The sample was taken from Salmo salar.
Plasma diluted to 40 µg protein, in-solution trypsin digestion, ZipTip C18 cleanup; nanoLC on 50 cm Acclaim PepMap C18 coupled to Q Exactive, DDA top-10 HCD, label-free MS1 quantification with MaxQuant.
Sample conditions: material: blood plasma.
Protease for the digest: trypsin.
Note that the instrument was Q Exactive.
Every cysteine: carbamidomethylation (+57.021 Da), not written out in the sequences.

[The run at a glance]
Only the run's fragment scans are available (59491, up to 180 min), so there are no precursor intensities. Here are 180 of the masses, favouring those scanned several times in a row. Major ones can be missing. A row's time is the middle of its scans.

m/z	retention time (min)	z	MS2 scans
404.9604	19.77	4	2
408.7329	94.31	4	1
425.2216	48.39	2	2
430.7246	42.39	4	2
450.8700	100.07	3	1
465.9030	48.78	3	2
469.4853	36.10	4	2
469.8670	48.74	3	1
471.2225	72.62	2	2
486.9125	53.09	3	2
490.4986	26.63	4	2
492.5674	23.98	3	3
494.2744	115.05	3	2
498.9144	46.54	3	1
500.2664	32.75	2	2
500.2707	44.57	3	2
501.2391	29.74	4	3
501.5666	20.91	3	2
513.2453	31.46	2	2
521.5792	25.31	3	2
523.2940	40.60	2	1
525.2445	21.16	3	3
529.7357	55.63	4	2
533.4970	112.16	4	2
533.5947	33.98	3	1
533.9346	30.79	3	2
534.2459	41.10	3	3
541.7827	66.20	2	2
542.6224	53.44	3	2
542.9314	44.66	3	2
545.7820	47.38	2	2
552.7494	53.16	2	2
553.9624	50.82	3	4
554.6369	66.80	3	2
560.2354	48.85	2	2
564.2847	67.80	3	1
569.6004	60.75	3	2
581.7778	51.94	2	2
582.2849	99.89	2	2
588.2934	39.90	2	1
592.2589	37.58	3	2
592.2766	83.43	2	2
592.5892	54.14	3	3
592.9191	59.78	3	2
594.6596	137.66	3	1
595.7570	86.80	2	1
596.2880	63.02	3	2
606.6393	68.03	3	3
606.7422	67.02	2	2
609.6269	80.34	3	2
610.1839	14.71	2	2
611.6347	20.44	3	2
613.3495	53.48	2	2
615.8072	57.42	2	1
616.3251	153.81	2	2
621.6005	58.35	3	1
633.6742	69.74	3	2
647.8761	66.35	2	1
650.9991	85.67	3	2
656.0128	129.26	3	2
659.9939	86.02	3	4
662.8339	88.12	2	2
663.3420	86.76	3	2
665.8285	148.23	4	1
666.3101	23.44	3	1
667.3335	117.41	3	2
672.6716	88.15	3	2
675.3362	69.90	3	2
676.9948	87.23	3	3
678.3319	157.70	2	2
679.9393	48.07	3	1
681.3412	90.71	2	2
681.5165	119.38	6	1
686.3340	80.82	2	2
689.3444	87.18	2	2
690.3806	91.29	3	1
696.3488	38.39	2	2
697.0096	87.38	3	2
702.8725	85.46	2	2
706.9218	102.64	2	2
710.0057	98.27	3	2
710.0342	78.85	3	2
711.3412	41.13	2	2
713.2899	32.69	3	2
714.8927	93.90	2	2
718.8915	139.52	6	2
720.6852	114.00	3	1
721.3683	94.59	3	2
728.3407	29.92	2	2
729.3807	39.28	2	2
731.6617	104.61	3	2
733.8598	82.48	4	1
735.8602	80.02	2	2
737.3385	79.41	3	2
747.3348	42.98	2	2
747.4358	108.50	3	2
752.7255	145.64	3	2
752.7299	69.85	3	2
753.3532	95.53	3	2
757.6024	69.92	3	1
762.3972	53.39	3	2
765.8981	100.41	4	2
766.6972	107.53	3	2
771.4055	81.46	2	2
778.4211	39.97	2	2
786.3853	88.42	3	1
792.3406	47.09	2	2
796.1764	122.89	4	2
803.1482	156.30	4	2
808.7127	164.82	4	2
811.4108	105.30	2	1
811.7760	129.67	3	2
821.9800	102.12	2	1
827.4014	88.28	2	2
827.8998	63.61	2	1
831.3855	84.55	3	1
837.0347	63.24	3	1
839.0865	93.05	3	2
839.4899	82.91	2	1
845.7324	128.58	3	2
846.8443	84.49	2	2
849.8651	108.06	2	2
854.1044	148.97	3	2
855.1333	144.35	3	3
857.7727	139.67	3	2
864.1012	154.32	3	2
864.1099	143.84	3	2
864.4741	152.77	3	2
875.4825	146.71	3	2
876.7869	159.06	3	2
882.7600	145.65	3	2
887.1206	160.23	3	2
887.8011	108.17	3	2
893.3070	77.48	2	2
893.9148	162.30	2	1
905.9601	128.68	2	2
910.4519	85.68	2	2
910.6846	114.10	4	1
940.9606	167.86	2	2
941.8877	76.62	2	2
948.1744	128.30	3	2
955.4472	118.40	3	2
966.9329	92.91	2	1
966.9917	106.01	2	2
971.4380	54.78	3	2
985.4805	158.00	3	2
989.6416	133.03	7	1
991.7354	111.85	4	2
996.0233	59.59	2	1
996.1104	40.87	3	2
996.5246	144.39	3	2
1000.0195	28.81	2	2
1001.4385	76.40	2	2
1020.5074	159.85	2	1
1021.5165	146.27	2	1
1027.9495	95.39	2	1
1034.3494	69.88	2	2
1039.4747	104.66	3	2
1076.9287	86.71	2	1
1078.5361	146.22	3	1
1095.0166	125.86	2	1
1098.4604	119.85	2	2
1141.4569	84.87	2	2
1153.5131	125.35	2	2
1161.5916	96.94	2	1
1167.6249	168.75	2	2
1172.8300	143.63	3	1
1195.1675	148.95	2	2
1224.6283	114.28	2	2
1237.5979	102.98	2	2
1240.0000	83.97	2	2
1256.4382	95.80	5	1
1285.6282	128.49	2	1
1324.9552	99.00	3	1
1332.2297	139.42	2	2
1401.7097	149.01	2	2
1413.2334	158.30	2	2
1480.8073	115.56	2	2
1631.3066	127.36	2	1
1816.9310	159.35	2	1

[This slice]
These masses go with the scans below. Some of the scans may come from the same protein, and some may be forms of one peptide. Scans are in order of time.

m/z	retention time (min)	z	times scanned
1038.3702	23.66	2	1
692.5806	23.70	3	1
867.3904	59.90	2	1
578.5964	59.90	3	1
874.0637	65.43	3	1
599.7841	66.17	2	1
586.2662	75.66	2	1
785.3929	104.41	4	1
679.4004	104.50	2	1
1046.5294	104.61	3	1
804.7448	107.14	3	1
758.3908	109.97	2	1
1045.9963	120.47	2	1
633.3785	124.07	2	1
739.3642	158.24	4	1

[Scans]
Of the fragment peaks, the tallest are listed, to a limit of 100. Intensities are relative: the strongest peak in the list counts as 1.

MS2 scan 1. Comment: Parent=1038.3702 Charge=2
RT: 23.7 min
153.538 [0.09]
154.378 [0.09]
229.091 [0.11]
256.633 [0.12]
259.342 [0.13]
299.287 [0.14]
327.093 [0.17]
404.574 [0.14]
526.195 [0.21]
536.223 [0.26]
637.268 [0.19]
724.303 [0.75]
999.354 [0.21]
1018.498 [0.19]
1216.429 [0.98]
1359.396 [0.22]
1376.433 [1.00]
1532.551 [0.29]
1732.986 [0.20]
Fragment annotation: 1376.43 (y11), 1216.43 (y10), 724.30 (y6), 1532.55 (y13), 536.22 (y4), 1359.40 (y11-NH3), 999.35 (y8), 526.20 (b6-H2O), 637.27 (y5), 229.09 (int(GGN))
Assignment: EAGGNDGVCGCCDSTCSNR
Est. probability: 0.90
Alternatives: none close
Protein: Zona pellucida sperm-binding protein 3 (LOC100380781, A0A1S3KPB9)

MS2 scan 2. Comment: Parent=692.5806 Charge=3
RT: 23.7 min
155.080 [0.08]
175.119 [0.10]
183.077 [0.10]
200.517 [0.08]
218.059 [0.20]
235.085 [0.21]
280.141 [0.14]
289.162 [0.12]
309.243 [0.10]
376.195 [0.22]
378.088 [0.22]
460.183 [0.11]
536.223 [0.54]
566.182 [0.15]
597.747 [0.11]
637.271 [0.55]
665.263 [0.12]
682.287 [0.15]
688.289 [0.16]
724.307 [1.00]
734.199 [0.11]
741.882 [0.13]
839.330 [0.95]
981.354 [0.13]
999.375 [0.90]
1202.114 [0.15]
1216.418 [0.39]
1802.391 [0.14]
Same neutral mass as scan 1, at another charge and at about the same time. Shared peaks include that scan's y4, y5, y6, y8 and y10.
Fragment annotation: 724.31 (y6), 839.33 (y7), 999.38 (y8), 637.27 (y5), 536.22 (y4), 1216.42 (y10), 378.09 (int(CGC)), 376.20 (y3), 218.06 (int(CG)), 682.29 (b8-H2O), 981.35 (y8-H2O), 289.16 (y2), 183.08 (b2-H2O), 175.12 (y1)
Assignment: EAGGNDGVCGCCDSTCSNR
Est. probability: 0.99
Alternatives: none close
Protein: Zona pellucida sperm-binding protein 3 (LOC100380781, A0A1S3KPB9)

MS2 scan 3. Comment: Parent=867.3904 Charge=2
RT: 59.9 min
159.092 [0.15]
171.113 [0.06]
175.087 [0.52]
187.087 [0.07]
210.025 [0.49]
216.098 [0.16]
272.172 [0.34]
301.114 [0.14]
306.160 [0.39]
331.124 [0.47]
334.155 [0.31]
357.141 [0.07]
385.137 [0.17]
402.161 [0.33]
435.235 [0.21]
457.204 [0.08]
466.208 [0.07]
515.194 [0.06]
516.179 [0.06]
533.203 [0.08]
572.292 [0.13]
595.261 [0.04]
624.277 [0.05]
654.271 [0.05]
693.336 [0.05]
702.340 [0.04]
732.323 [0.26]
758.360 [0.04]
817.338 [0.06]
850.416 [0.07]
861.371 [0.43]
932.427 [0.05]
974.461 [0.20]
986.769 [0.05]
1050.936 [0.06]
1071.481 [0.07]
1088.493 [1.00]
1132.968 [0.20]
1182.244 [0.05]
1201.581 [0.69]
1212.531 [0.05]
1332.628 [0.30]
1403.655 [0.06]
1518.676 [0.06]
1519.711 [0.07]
Fragment annotation: 1088.49 (y8), 1201.58 (y9), 331.12 (b3), 861.37 (y6), 272.17 (y2), 402.16 (b4), 1332.63 (y10), 732.32 (y5), 435.24 (y3), 974.46 (y7), 385.14 (b4-NH3), 216.10 (b2), 301.11 (int(NDA)), 572.29 (y4), 533.20 (b5), 1071.48 (y8-NH3), 516.18 (b5-NH3), 1518.68 (y12), 515.19 (b5-H2O), 1403.66 (y11), 702.34 (y11^2)
Assignment: TNDAMINIECHYPR
Est. probability: 0.99
Alternatives: none close
Protein: Zona pellucida sperm-binding protein 3 (LOC100380781, A0A1S3KPB9)

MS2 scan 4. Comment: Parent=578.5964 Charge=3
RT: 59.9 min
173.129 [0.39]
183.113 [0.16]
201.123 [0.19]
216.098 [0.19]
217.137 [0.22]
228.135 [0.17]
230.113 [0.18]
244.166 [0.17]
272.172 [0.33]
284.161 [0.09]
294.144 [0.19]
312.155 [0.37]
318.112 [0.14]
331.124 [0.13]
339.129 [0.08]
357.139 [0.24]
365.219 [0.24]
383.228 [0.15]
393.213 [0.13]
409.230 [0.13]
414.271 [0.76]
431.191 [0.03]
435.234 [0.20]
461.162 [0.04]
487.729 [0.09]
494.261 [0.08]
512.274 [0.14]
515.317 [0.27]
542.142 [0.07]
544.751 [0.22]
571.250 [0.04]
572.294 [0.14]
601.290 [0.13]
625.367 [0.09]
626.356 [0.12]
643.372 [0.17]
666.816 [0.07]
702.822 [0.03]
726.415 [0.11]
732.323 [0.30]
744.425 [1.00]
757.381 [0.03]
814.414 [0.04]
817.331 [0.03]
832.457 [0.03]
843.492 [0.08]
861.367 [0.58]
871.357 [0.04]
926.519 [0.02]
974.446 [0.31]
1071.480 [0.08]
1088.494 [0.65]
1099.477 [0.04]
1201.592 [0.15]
The same neutral mass as scan 3, at another charge and at about the same time. Recurring here: scan 3's b3, y2, y3, y4, y5, y6, y7 and y8.
Fragment annotation: 1088.49 (y8), 861.37 (y6), 272.17 (y2), 974.45 (y7), 732.32 (y5), 544.75 (y8^2), 435.23 (y3), 216.10 (b2), 318.11 (int(DAM)), 572.29 (y4), 331.12 (b3), 601.29 (y9^2), 487.73 (y7^2), 666.82 (y10^2), 461.16 (int(CHY)), 431.19 (y6^2)
Assignment: TNDAMINIECHYPR
Est. probability: 0.99
Alternatives: none close
Protein: Zona pellucida sperm-binding protein 3 (LOC100380781, A0A1S3KPB9)

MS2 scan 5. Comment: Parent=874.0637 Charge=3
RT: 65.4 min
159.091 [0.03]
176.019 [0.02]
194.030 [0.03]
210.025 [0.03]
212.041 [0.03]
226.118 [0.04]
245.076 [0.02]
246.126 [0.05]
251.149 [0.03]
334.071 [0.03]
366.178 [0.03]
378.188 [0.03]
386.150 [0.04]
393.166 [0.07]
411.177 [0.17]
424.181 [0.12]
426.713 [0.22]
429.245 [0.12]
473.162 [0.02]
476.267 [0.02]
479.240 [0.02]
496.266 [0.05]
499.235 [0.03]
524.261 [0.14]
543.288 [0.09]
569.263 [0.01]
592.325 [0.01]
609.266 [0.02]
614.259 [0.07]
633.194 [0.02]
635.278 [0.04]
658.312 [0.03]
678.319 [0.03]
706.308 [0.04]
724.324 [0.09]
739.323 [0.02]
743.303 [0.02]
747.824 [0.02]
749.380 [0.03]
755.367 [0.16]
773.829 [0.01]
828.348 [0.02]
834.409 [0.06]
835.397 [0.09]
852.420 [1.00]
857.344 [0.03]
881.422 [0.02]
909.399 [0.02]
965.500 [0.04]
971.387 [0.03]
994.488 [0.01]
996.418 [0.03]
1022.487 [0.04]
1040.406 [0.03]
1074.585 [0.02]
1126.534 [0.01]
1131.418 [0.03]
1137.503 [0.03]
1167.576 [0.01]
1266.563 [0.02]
Fragment annotation: 852.42 (y8), 426.71 (y8^2), 411.18 (b3), 755.37 (y7), 524.26 (b4), 429.25 (y4), 424.18 (int(PPDN)), 543.29 (y5), 835.40 (y8-NH3), 614.26 (int(PQCID)), 393.17 (b3-H2O), 834.41 (y8-H2O), 496.27 (a4), 246.13 (a2), 965.50 (y9), 386.15 (int(PQC)), 226.12 (int(PQ)), 635.28 (int(PPDNPN)), 1022.49 (b8), 251.15 (int(HI)), 499.24 (int(IPQC)), 1137.50 (b9), 658.31 (y6), 378.19 (y7^2), 159.09 (Imm-W), 909.40 (b7), 245.08 (int(DE)), 473.16 (int(DENN)), 743.30 (int(PQCIDE)), 1266.56 (b10), 747.82 (b12^2), 609.27 (int(PDNPNA)), 994.49 (a8), 569.26 (b9^2)
Assignment: WSHIPQCIDENNCIPPDNPNAK as its M+1 isotope
Est. probability: 0.90
Alternatives: none close
Protein: Complement factor H-like (LOC106598656, A0ABM3EHC4)

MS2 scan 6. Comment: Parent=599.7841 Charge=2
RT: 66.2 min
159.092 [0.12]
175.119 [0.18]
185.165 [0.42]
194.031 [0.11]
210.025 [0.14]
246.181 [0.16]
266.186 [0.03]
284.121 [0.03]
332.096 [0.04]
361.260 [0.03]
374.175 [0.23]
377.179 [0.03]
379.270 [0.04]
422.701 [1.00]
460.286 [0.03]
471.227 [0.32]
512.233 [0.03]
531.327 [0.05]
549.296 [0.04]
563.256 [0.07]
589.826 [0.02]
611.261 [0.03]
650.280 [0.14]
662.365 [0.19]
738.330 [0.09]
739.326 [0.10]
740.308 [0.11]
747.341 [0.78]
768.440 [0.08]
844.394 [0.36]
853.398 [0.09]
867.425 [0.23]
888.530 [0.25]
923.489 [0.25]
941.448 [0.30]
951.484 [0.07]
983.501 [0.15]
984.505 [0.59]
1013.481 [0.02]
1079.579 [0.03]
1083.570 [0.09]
Fragment annotation: 422.70 (y7^2), 747.34 (y6), 844.39 (y7), 471.23 (y8^2), 941.45 (y8), 374.18 (y6^2), 175.12 (y1), 159.09 (Imm-W), 563.26 (y4), 377.18 (y3)
Assignment: WAPPPSWSDR
Est. probability: 0.99
Alternatives: none close
Protein: Interleukin-27 subunit beta (ebi3, A0A1S3MRX5)

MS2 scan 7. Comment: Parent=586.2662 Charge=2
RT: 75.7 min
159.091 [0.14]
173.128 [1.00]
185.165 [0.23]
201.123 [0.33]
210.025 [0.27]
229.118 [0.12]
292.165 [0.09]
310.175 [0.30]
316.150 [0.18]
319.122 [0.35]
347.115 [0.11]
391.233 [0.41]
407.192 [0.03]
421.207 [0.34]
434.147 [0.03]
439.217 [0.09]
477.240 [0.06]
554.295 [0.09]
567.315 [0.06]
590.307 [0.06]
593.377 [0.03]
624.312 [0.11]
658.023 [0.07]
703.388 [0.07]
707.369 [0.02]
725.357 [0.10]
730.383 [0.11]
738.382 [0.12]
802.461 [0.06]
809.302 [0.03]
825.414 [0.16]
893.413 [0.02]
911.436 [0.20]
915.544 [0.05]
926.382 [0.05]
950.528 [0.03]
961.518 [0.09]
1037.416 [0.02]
Fragment annotation: 391.23 (y3), 319.12 (a2), 825.41 (y7), 159.09 (Imm-W), 738.38 (y6), 347.12 (b2), 554.30 (y4), 434.15 (b3)
Assignment: CWSPSYPFK
Est. probability: 0.98
Alternatives: none close
Protein: Interleukin-27 subunit beta (ebi3, A0A1S3MRX5)

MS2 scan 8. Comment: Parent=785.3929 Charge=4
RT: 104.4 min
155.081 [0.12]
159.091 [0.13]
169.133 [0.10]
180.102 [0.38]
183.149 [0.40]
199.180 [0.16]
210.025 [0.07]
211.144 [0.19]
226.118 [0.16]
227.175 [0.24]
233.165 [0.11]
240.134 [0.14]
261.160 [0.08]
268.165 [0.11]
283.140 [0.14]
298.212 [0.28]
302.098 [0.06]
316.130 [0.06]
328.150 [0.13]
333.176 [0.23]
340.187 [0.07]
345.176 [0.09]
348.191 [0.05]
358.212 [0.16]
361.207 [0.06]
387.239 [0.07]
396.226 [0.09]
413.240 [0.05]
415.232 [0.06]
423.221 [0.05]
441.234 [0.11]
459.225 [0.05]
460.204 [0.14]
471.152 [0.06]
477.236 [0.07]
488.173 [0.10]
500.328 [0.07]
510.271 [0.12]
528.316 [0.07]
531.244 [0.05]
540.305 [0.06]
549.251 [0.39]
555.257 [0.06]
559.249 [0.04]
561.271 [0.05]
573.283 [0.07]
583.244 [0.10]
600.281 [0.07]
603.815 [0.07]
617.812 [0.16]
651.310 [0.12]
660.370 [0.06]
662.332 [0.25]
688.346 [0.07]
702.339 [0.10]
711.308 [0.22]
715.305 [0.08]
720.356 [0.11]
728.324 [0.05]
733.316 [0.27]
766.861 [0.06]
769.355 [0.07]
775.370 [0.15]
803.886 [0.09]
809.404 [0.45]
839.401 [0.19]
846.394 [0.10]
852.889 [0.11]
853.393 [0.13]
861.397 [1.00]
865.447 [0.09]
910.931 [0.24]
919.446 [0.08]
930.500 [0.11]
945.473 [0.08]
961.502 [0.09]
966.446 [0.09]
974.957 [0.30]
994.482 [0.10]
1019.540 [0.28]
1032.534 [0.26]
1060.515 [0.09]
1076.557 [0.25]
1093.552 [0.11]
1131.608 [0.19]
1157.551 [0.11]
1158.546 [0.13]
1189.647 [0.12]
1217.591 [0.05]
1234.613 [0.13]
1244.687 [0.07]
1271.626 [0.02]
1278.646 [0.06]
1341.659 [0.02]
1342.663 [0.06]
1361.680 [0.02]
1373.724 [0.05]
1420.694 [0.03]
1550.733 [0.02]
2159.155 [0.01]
Fragment annotation: 861.40 (b15^2), 809.40 (y7), 183.15 (int(PI-CO)), 549.25 (y5), 974.96 (b17^2), 1019.54 (y9), 1076.56 (y10), 662.33 (y6), 910.93 (b16^2), 333.18 (y3), 711.31 (b6), 211.14 (int(PI)), 839.40 (b7), 358.21 (int(PIF)), 617.81 (b11^2), 775.37 (b13^2), 283.14 (int(PAN)), 460.20 (int(SEKD)), 159.09 (Imm-W), 1234.61 (b11), 853.39 (b15-NH3^2 isotope), 155.08 (int(GP)), 1189.65 (y11), 510.27 (y9^2), 233.17 (int(IF-CO)), 268.17 (int(LGP)), 852.89 (b15-NH3^2), 583.24 (b5), 702.34 (b12-NH3^2), 803.89 (b14^2), 966.45 (b17-NH3^2), 396.23 (int(PANI)), 345.18 (int(SEK)), 261.16 (int(IF)), 477.24 (int(FISE)), 766.86 (b13-NH3^2), 316.13 (int(WE)), 302.10 (int(EGD)), 415.23 (int(GPIF)), 348.19 (int(FIS)), 531.24 (y5-H2O), 1217.59 (b11-NH3), 561.27 (b10^2), 1420.69 (b12)
Assignment: DTTQHQKPANIWEGDVQLGPIFISEKDA as its M+1 isotope
Est. probability: 0.98
Alternatives: none close
Protein: Zona pellucida sperm-binding protein 3 (LOC100380781, A0A1S3KPB9)

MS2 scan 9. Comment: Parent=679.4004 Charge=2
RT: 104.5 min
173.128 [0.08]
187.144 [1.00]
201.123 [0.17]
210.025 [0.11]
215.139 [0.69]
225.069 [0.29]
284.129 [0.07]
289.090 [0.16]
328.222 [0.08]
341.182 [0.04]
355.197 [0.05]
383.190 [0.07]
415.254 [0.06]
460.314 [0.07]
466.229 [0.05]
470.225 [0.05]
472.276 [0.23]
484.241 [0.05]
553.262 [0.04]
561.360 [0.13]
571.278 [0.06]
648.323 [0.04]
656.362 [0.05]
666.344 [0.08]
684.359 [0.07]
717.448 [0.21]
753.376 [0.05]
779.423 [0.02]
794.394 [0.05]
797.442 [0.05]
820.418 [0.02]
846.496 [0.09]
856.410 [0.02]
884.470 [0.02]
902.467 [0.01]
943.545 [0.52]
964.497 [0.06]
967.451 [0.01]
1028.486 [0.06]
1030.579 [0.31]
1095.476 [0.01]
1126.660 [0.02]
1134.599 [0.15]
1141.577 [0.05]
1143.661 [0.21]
Fragment annotation: 187.14 (a2), 215.14 (b2), 943.55 (y9), 1030.58 (y10), 472.28 (y9^2), 1143.66 (y11), 201.12 (int(IS)), 846.50 (y8), 328.22 (b3), 173.13 (int(IS-CO)), 415.25 (b4)
Assignment: LTISPSLLGELSK
Est. probability: 0.70
Alternatives: none close
Protein: Transaldolase (LOC106587773, A0ABM3E089), if the peptide is right

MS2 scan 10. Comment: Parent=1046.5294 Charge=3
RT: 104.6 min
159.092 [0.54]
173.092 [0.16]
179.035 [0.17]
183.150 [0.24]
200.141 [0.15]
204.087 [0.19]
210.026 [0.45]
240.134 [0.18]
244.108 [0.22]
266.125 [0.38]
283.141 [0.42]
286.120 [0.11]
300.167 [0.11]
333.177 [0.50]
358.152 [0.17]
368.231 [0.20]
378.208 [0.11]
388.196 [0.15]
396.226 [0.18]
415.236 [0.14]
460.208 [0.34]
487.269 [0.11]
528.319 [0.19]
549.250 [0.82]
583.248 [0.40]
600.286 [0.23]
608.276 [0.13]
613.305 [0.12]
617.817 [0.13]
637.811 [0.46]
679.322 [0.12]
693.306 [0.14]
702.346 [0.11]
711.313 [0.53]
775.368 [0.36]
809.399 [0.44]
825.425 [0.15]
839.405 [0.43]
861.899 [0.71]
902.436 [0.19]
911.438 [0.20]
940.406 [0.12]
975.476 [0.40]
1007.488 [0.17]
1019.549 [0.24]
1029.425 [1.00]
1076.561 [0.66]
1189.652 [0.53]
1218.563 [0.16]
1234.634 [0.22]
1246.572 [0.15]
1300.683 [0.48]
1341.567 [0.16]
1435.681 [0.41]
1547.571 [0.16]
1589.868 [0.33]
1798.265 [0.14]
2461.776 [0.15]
Fragment annotation: 549.25 (y5), 1076.56 (y10), 159.09 (Imm-W), 1189.65 (y11), 711.31 (b6), 333.18 (y3), 1300.68 (y12-NH3), 809.40 (y7), 839.41 (b7), 283.14 (int(PAN)), 583.25 (b5), 266.13 (y5-H2O^2), 775.37 (b13^2), 460.21 (int(SEKD)), 1019.55 (y9), 1234.63 (b11), 902.44 (b16-NH3^2), 396.23 (int(PANI)), 1007.49 (b9), 415.24 (int(GPIF)), 693.31 (b6-H2O), 617.82 (b11^2), 702.35 (b12-NH3^2)
Assignment: DTTQHQKPANIWEGDVQLGPIFISEKDA
Est. probability: 0.90
Alternatives: none close
Protein: Zona pellucida sperm-binding protein 3 (LOC100380781, A0A1S3KPB9)

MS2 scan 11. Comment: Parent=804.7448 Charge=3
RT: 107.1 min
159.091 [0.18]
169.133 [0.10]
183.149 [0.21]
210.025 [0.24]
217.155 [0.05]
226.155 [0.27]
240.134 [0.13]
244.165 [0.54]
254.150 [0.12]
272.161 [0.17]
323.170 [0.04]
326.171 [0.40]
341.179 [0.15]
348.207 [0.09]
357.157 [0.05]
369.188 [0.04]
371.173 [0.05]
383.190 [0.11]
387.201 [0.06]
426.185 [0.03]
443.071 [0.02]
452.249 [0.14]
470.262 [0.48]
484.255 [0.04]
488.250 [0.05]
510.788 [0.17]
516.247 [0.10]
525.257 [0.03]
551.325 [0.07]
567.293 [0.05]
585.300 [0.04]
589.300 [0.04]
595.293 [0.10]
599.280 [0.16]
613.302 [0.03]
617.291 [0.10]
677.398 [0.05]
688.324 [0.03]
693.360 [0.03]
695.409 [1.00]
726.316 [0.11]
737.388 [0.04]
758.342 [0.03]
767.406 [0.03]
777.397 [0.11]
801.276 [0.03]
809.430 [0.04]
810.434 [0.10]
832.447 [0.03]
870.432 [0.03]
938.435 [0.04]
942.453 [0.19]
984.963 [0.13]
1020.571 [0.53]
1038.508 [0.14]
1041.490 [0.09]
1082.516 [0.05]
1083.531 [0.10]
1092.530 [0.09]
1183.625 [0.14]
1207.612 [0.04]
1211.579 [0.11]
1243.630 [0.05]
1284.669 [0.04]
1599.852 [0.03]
Fragment annotation: 695.41 (y6), 244.17 (y2), 1020.57 (y9), 470.26 (y4), 326.17 (int(PLD)), 226.16 (y2-H2O), 942.45 (b8), 159.09 (Imm-W), 510.79 (y9^2), 599.28 (b5-H2O), 341.18 (int(DPK)), 452.25 (y4-H2O), 1183.63 (y10), 240.13 (b2), 1211.58 (b10-H2O), 516.25 (b4), 810.43 (y7), 617.29 (b5), 348.21 (y6^2), 387.20 (b3), 677.40 (y6-H2O), 488.25 (a4), 369.19 (b3-H2O), 1284.67 (y11), 589.30 (a5)
Assignment: [-17.0265]-QKFETPLDWTYPLDPKPEPK
Est. probability: 0.99
Alternatives: none close
Protein: Zona pellucida sperm-binding protein 3 (LOC100380781, A0A1S3KPB9)

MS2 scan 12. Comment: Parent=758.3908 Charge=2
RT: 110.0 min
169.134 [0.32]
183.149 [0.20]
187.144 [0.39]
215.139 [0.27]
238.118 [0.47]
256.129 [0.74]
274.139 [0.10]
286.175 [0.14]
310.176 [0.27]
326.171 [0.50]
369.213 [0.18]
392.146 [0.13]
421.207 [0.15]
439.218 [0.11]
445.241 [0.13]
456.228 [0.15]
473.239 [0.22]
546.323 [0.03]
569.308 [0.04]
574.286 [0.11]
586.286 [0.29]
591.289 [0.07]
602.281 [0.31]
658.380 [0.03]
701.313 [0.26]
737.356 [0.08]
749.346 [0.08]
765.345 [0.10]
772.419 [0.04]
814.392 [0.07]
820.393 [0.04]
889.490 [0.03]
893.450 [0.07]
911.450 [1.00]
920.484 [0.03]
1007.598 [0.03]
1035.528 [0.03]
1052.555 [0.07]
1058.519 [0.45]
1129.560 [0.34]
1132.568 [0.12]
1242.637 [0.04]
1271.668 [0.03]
Fragment annotation: 911.45 (y7), 256.13 (b3-H2O), 326.17 (int(PID)), 1058.52 (y8), 187.14 (int(TI-CO)), 1129.56 (y9), 602.28 (int(PIDFE)), 586.29 (y4), 310.18 (y2), 215.14 (int(TI)), 701.31 (y5), 473.24 (int(FPID)), 369.21 (b4-H2O), 456.23 (y7^2), 421.21 (y3-H2O), 286.18 (int(TIA)), 392.15 (int(DFE)), 439.22 (y3), 765.35 (int(PIDFEY)), 274.14 (b3), 814.39 (y6), 1242.64 (y10)
Assignment: ATTIAFPIDFEYK
Est. probability: 0.99
Alternatives: none close
Protein: Zona pellucida sperm-binding protein 3 (LOC100380781, A0A1S3KPB9)

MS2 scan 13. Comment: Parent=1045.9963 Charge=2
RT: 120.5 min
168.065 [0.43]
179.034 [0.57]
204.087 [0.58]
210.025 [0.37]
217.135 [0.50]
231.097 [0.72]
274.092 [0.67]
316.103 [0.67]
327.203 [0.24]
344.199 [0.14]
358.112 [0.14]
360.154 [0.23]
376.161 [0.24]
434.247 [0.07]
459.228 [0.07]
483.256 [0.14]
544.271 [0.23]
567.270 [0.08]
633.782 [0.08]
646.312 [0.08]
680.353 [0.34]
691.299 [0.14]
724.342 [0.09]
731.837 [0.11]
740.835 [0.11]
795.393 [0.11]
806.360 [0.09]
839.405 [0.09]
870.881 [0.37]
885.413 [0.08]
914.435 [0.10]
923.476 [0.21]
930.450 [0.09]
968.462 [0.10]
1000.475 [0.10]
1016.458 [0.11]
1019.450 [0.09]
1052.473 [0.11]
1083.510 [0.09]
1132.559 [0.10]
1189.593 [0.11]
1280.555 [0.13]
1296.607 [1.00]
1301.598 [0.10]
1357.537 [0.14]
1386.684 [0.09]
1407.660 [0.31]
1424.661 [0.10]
Fragment annotation: -
Assignment: no confident match

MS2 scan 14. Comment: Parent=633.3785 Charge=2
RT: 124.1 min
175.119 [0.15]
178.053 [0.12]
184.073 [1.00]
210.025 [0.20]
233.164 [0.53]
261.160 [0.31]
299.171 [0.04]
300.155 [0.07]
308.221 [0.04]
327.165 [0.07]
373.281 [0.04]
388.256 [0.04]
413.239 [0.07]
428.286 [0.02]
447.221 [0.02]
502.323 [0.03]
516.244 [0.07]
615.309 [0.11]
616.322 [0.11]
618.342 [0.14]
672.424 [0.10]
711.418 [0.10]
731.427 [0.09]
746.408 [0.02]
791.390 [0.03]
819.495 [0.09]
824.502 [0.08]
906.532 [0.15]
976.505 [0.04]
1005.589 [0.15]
Fragment annotation: 233.16 (a2), 261.16 (b2), 1005.59 (y9), 906.53 (y8), 672.42 (y6), 819.50 (y7), 300.16 (int(GLE)), 413.24 (int(GLEI)), 373.28 (y3), 502.32 (y4), 447.22 (int(FGLE))
Assignment: LFVSFGLEILK
Est. probability: 0.99
Alternatives: none close
Protein: Transaldolase (LOC106587773, A0ABM3E089)

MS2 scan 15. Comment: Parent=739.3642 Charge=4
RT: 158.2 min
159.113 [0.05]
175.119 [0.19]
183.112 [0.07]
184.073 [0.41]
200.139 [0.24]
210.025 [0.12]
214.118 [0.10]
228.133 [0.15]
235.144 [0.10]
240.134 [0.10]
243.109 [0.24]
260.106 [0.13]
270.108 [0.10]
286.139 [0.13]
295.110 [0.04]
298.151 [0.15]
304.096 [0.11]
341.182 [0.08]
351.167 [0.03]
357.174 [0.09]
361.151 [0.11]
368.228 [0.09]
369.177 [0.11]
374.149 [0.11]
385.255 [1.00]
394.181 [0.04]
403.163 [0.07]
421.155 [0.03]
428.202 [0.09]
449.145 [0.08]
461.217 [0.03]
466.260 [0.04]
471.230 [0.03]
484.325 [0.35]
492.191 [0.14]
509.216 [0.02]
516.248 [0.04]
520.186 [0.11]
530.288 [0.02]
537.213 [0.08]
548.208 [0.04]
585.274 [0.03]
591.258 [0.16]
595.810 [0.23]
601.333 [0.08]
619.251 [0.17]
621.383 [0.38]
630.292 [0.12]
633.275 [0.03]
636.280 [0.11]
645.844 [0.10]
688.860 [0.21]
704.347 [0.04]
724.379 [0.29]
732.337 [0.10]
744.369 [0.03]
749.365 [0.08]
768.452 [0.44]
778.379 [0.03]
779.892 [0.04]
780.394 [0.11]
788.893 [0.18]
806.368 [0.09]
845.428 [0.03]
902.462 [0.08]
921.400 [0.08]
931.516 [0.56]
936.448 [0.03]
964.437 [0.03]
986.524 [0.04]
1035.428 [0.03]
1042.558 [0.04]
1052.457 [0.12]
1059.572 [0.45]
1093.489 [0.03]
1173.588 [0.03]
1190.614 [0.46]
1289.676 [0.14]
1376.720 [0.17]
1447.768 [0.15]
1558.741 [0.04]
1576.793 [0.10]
Fragment annotation: 385.26 (y3), 931.52 (y7), 1190.61 (y9), 1059.57 (y8), 768.45 (y6), 621.38 (y5), 484.33 (y4), 724.38 (y12^2), 200.14 (int(NI-CO)), 243.11 (b3), 595.81 (y9^2), 688.86 (y11^2), 175.12 (y1), 788.89 (y13^2), 619.25 (b6-NH3), 1376.72 (y11), 228.13 (int(NI)), 1289.68 (y10), 260.11 (int(MQ)), 286.14 (int(LGD)), 1052.46 (b10), 780.39 (y13-NH3^2), 636.28 (b6), 374.15 (b4), 520.19 (b5-NH3), 304.10 (int(GDM)), 732.34 (b7-NH3), 214.12 (int(VN)), 1576.79 (y13), 368.23 (y3-NH3), 357.17 (int(NIE)), 537.21 (b5), 902.46 (y15^2), 749.37 (b7), 403.16 (int(GDMV)), 779.89 (y13-H2O^2), 466.26 (y7^2), 295.11 (int(MY)), 394.18 (int(MYV)), 1173.59 (y9-NH3), 1035.43 (b10-NH3), 509.22 (a5), 530.29 (y8^2)
Assignment: AGNMYVLGDMVNIEASVMQYFHVPLR
Est. probability: 0.99
Alternatives: none close
Protein: Zona pellucida sperm-binding protein 3 (LOC100380781, A0A1S3KPB9)

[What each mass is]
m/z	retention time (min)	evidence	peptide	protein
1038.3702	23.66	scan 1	EAGGNDGVCGCCDSTCSNR	Zona pellucida sperm-binding protein 3 (A0A1S3KPB9)
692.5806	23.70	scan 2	EAGGNDGVCGCCDSTCSNR	Zona pellucida sperm-binding protein 3 (A0A1S3KPB9)
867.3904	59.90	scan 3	TNDAMINIECHYPR	Zona pellucida sperm-binding protein 3 (A0A1S3KPB9)
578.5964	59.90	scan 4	TNDAMINIECHYPR	Zona pellucida sperm-binding protein 3 (A0A1S3KPB9)
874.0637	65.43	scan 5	WSHIPQCIDENNCIPPDNPNAK as its M+1 isotope	Complement factor H-like (A0ABM3EHC4)
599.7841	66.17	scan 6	WAPPPSWSDR	ebi3
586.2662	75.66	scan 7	CWSPSYPFK	ebi3
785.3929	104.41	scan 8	DTTQHQKPANIWEGDVQLGPIFISEKDA as its M+1 isotope	Zona pellucida sperm-binding protein 3 (A0A1S3KPB9)
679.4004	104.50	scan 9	LTISPSLLGELSK (uncertain)	Transaldolase (A0ABM3E089), if the peptide is right
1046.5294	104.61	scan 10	DTTQHQKPANIWEGDVQLGPIFISEKDA	Zona pellucida sperm-binding protein 3 (A0A1S3KPB9)
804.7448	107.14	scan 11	[-17.0265]-QKFETPLDWTYPLDPKPEPK	Zona pellucida sperm-binding protein 3 (A0A1S3KPB9)
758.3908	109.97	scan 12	ATTIAFPIDFEYK	Zona pellucida sperm-binding protein 3 (A0A1S3KPB9)
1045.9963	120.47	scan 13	no label	-
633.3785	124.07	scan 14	LFVSFGLEILK	Transaldolase (A0ABM3E089)
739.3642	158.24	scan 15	AGNMYVLGDMVNIEASVMQYFHVPLR	Zona pellucida sperm-binding protein 3 (A0A1S3KPB9)

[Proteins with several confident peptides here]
- Scans 1, 2, 3, 4, 8, 10, 11, 12 and 15: 6 peptides of Zona pellucida sperm-binding protein 3 (LOC100380781, A0A1S3KPB9). These scans cover residues 66-85, 188-201, 243-268, 366-378, 388-406 and 410-437 of its 437 residues.
- Scans 6 and 7: 2 peptides of Interleukin-27 subunit beta (ebi3, A0A1S3MRX5). These scans cover residues 54-62 and 183-192 of its 264 residues.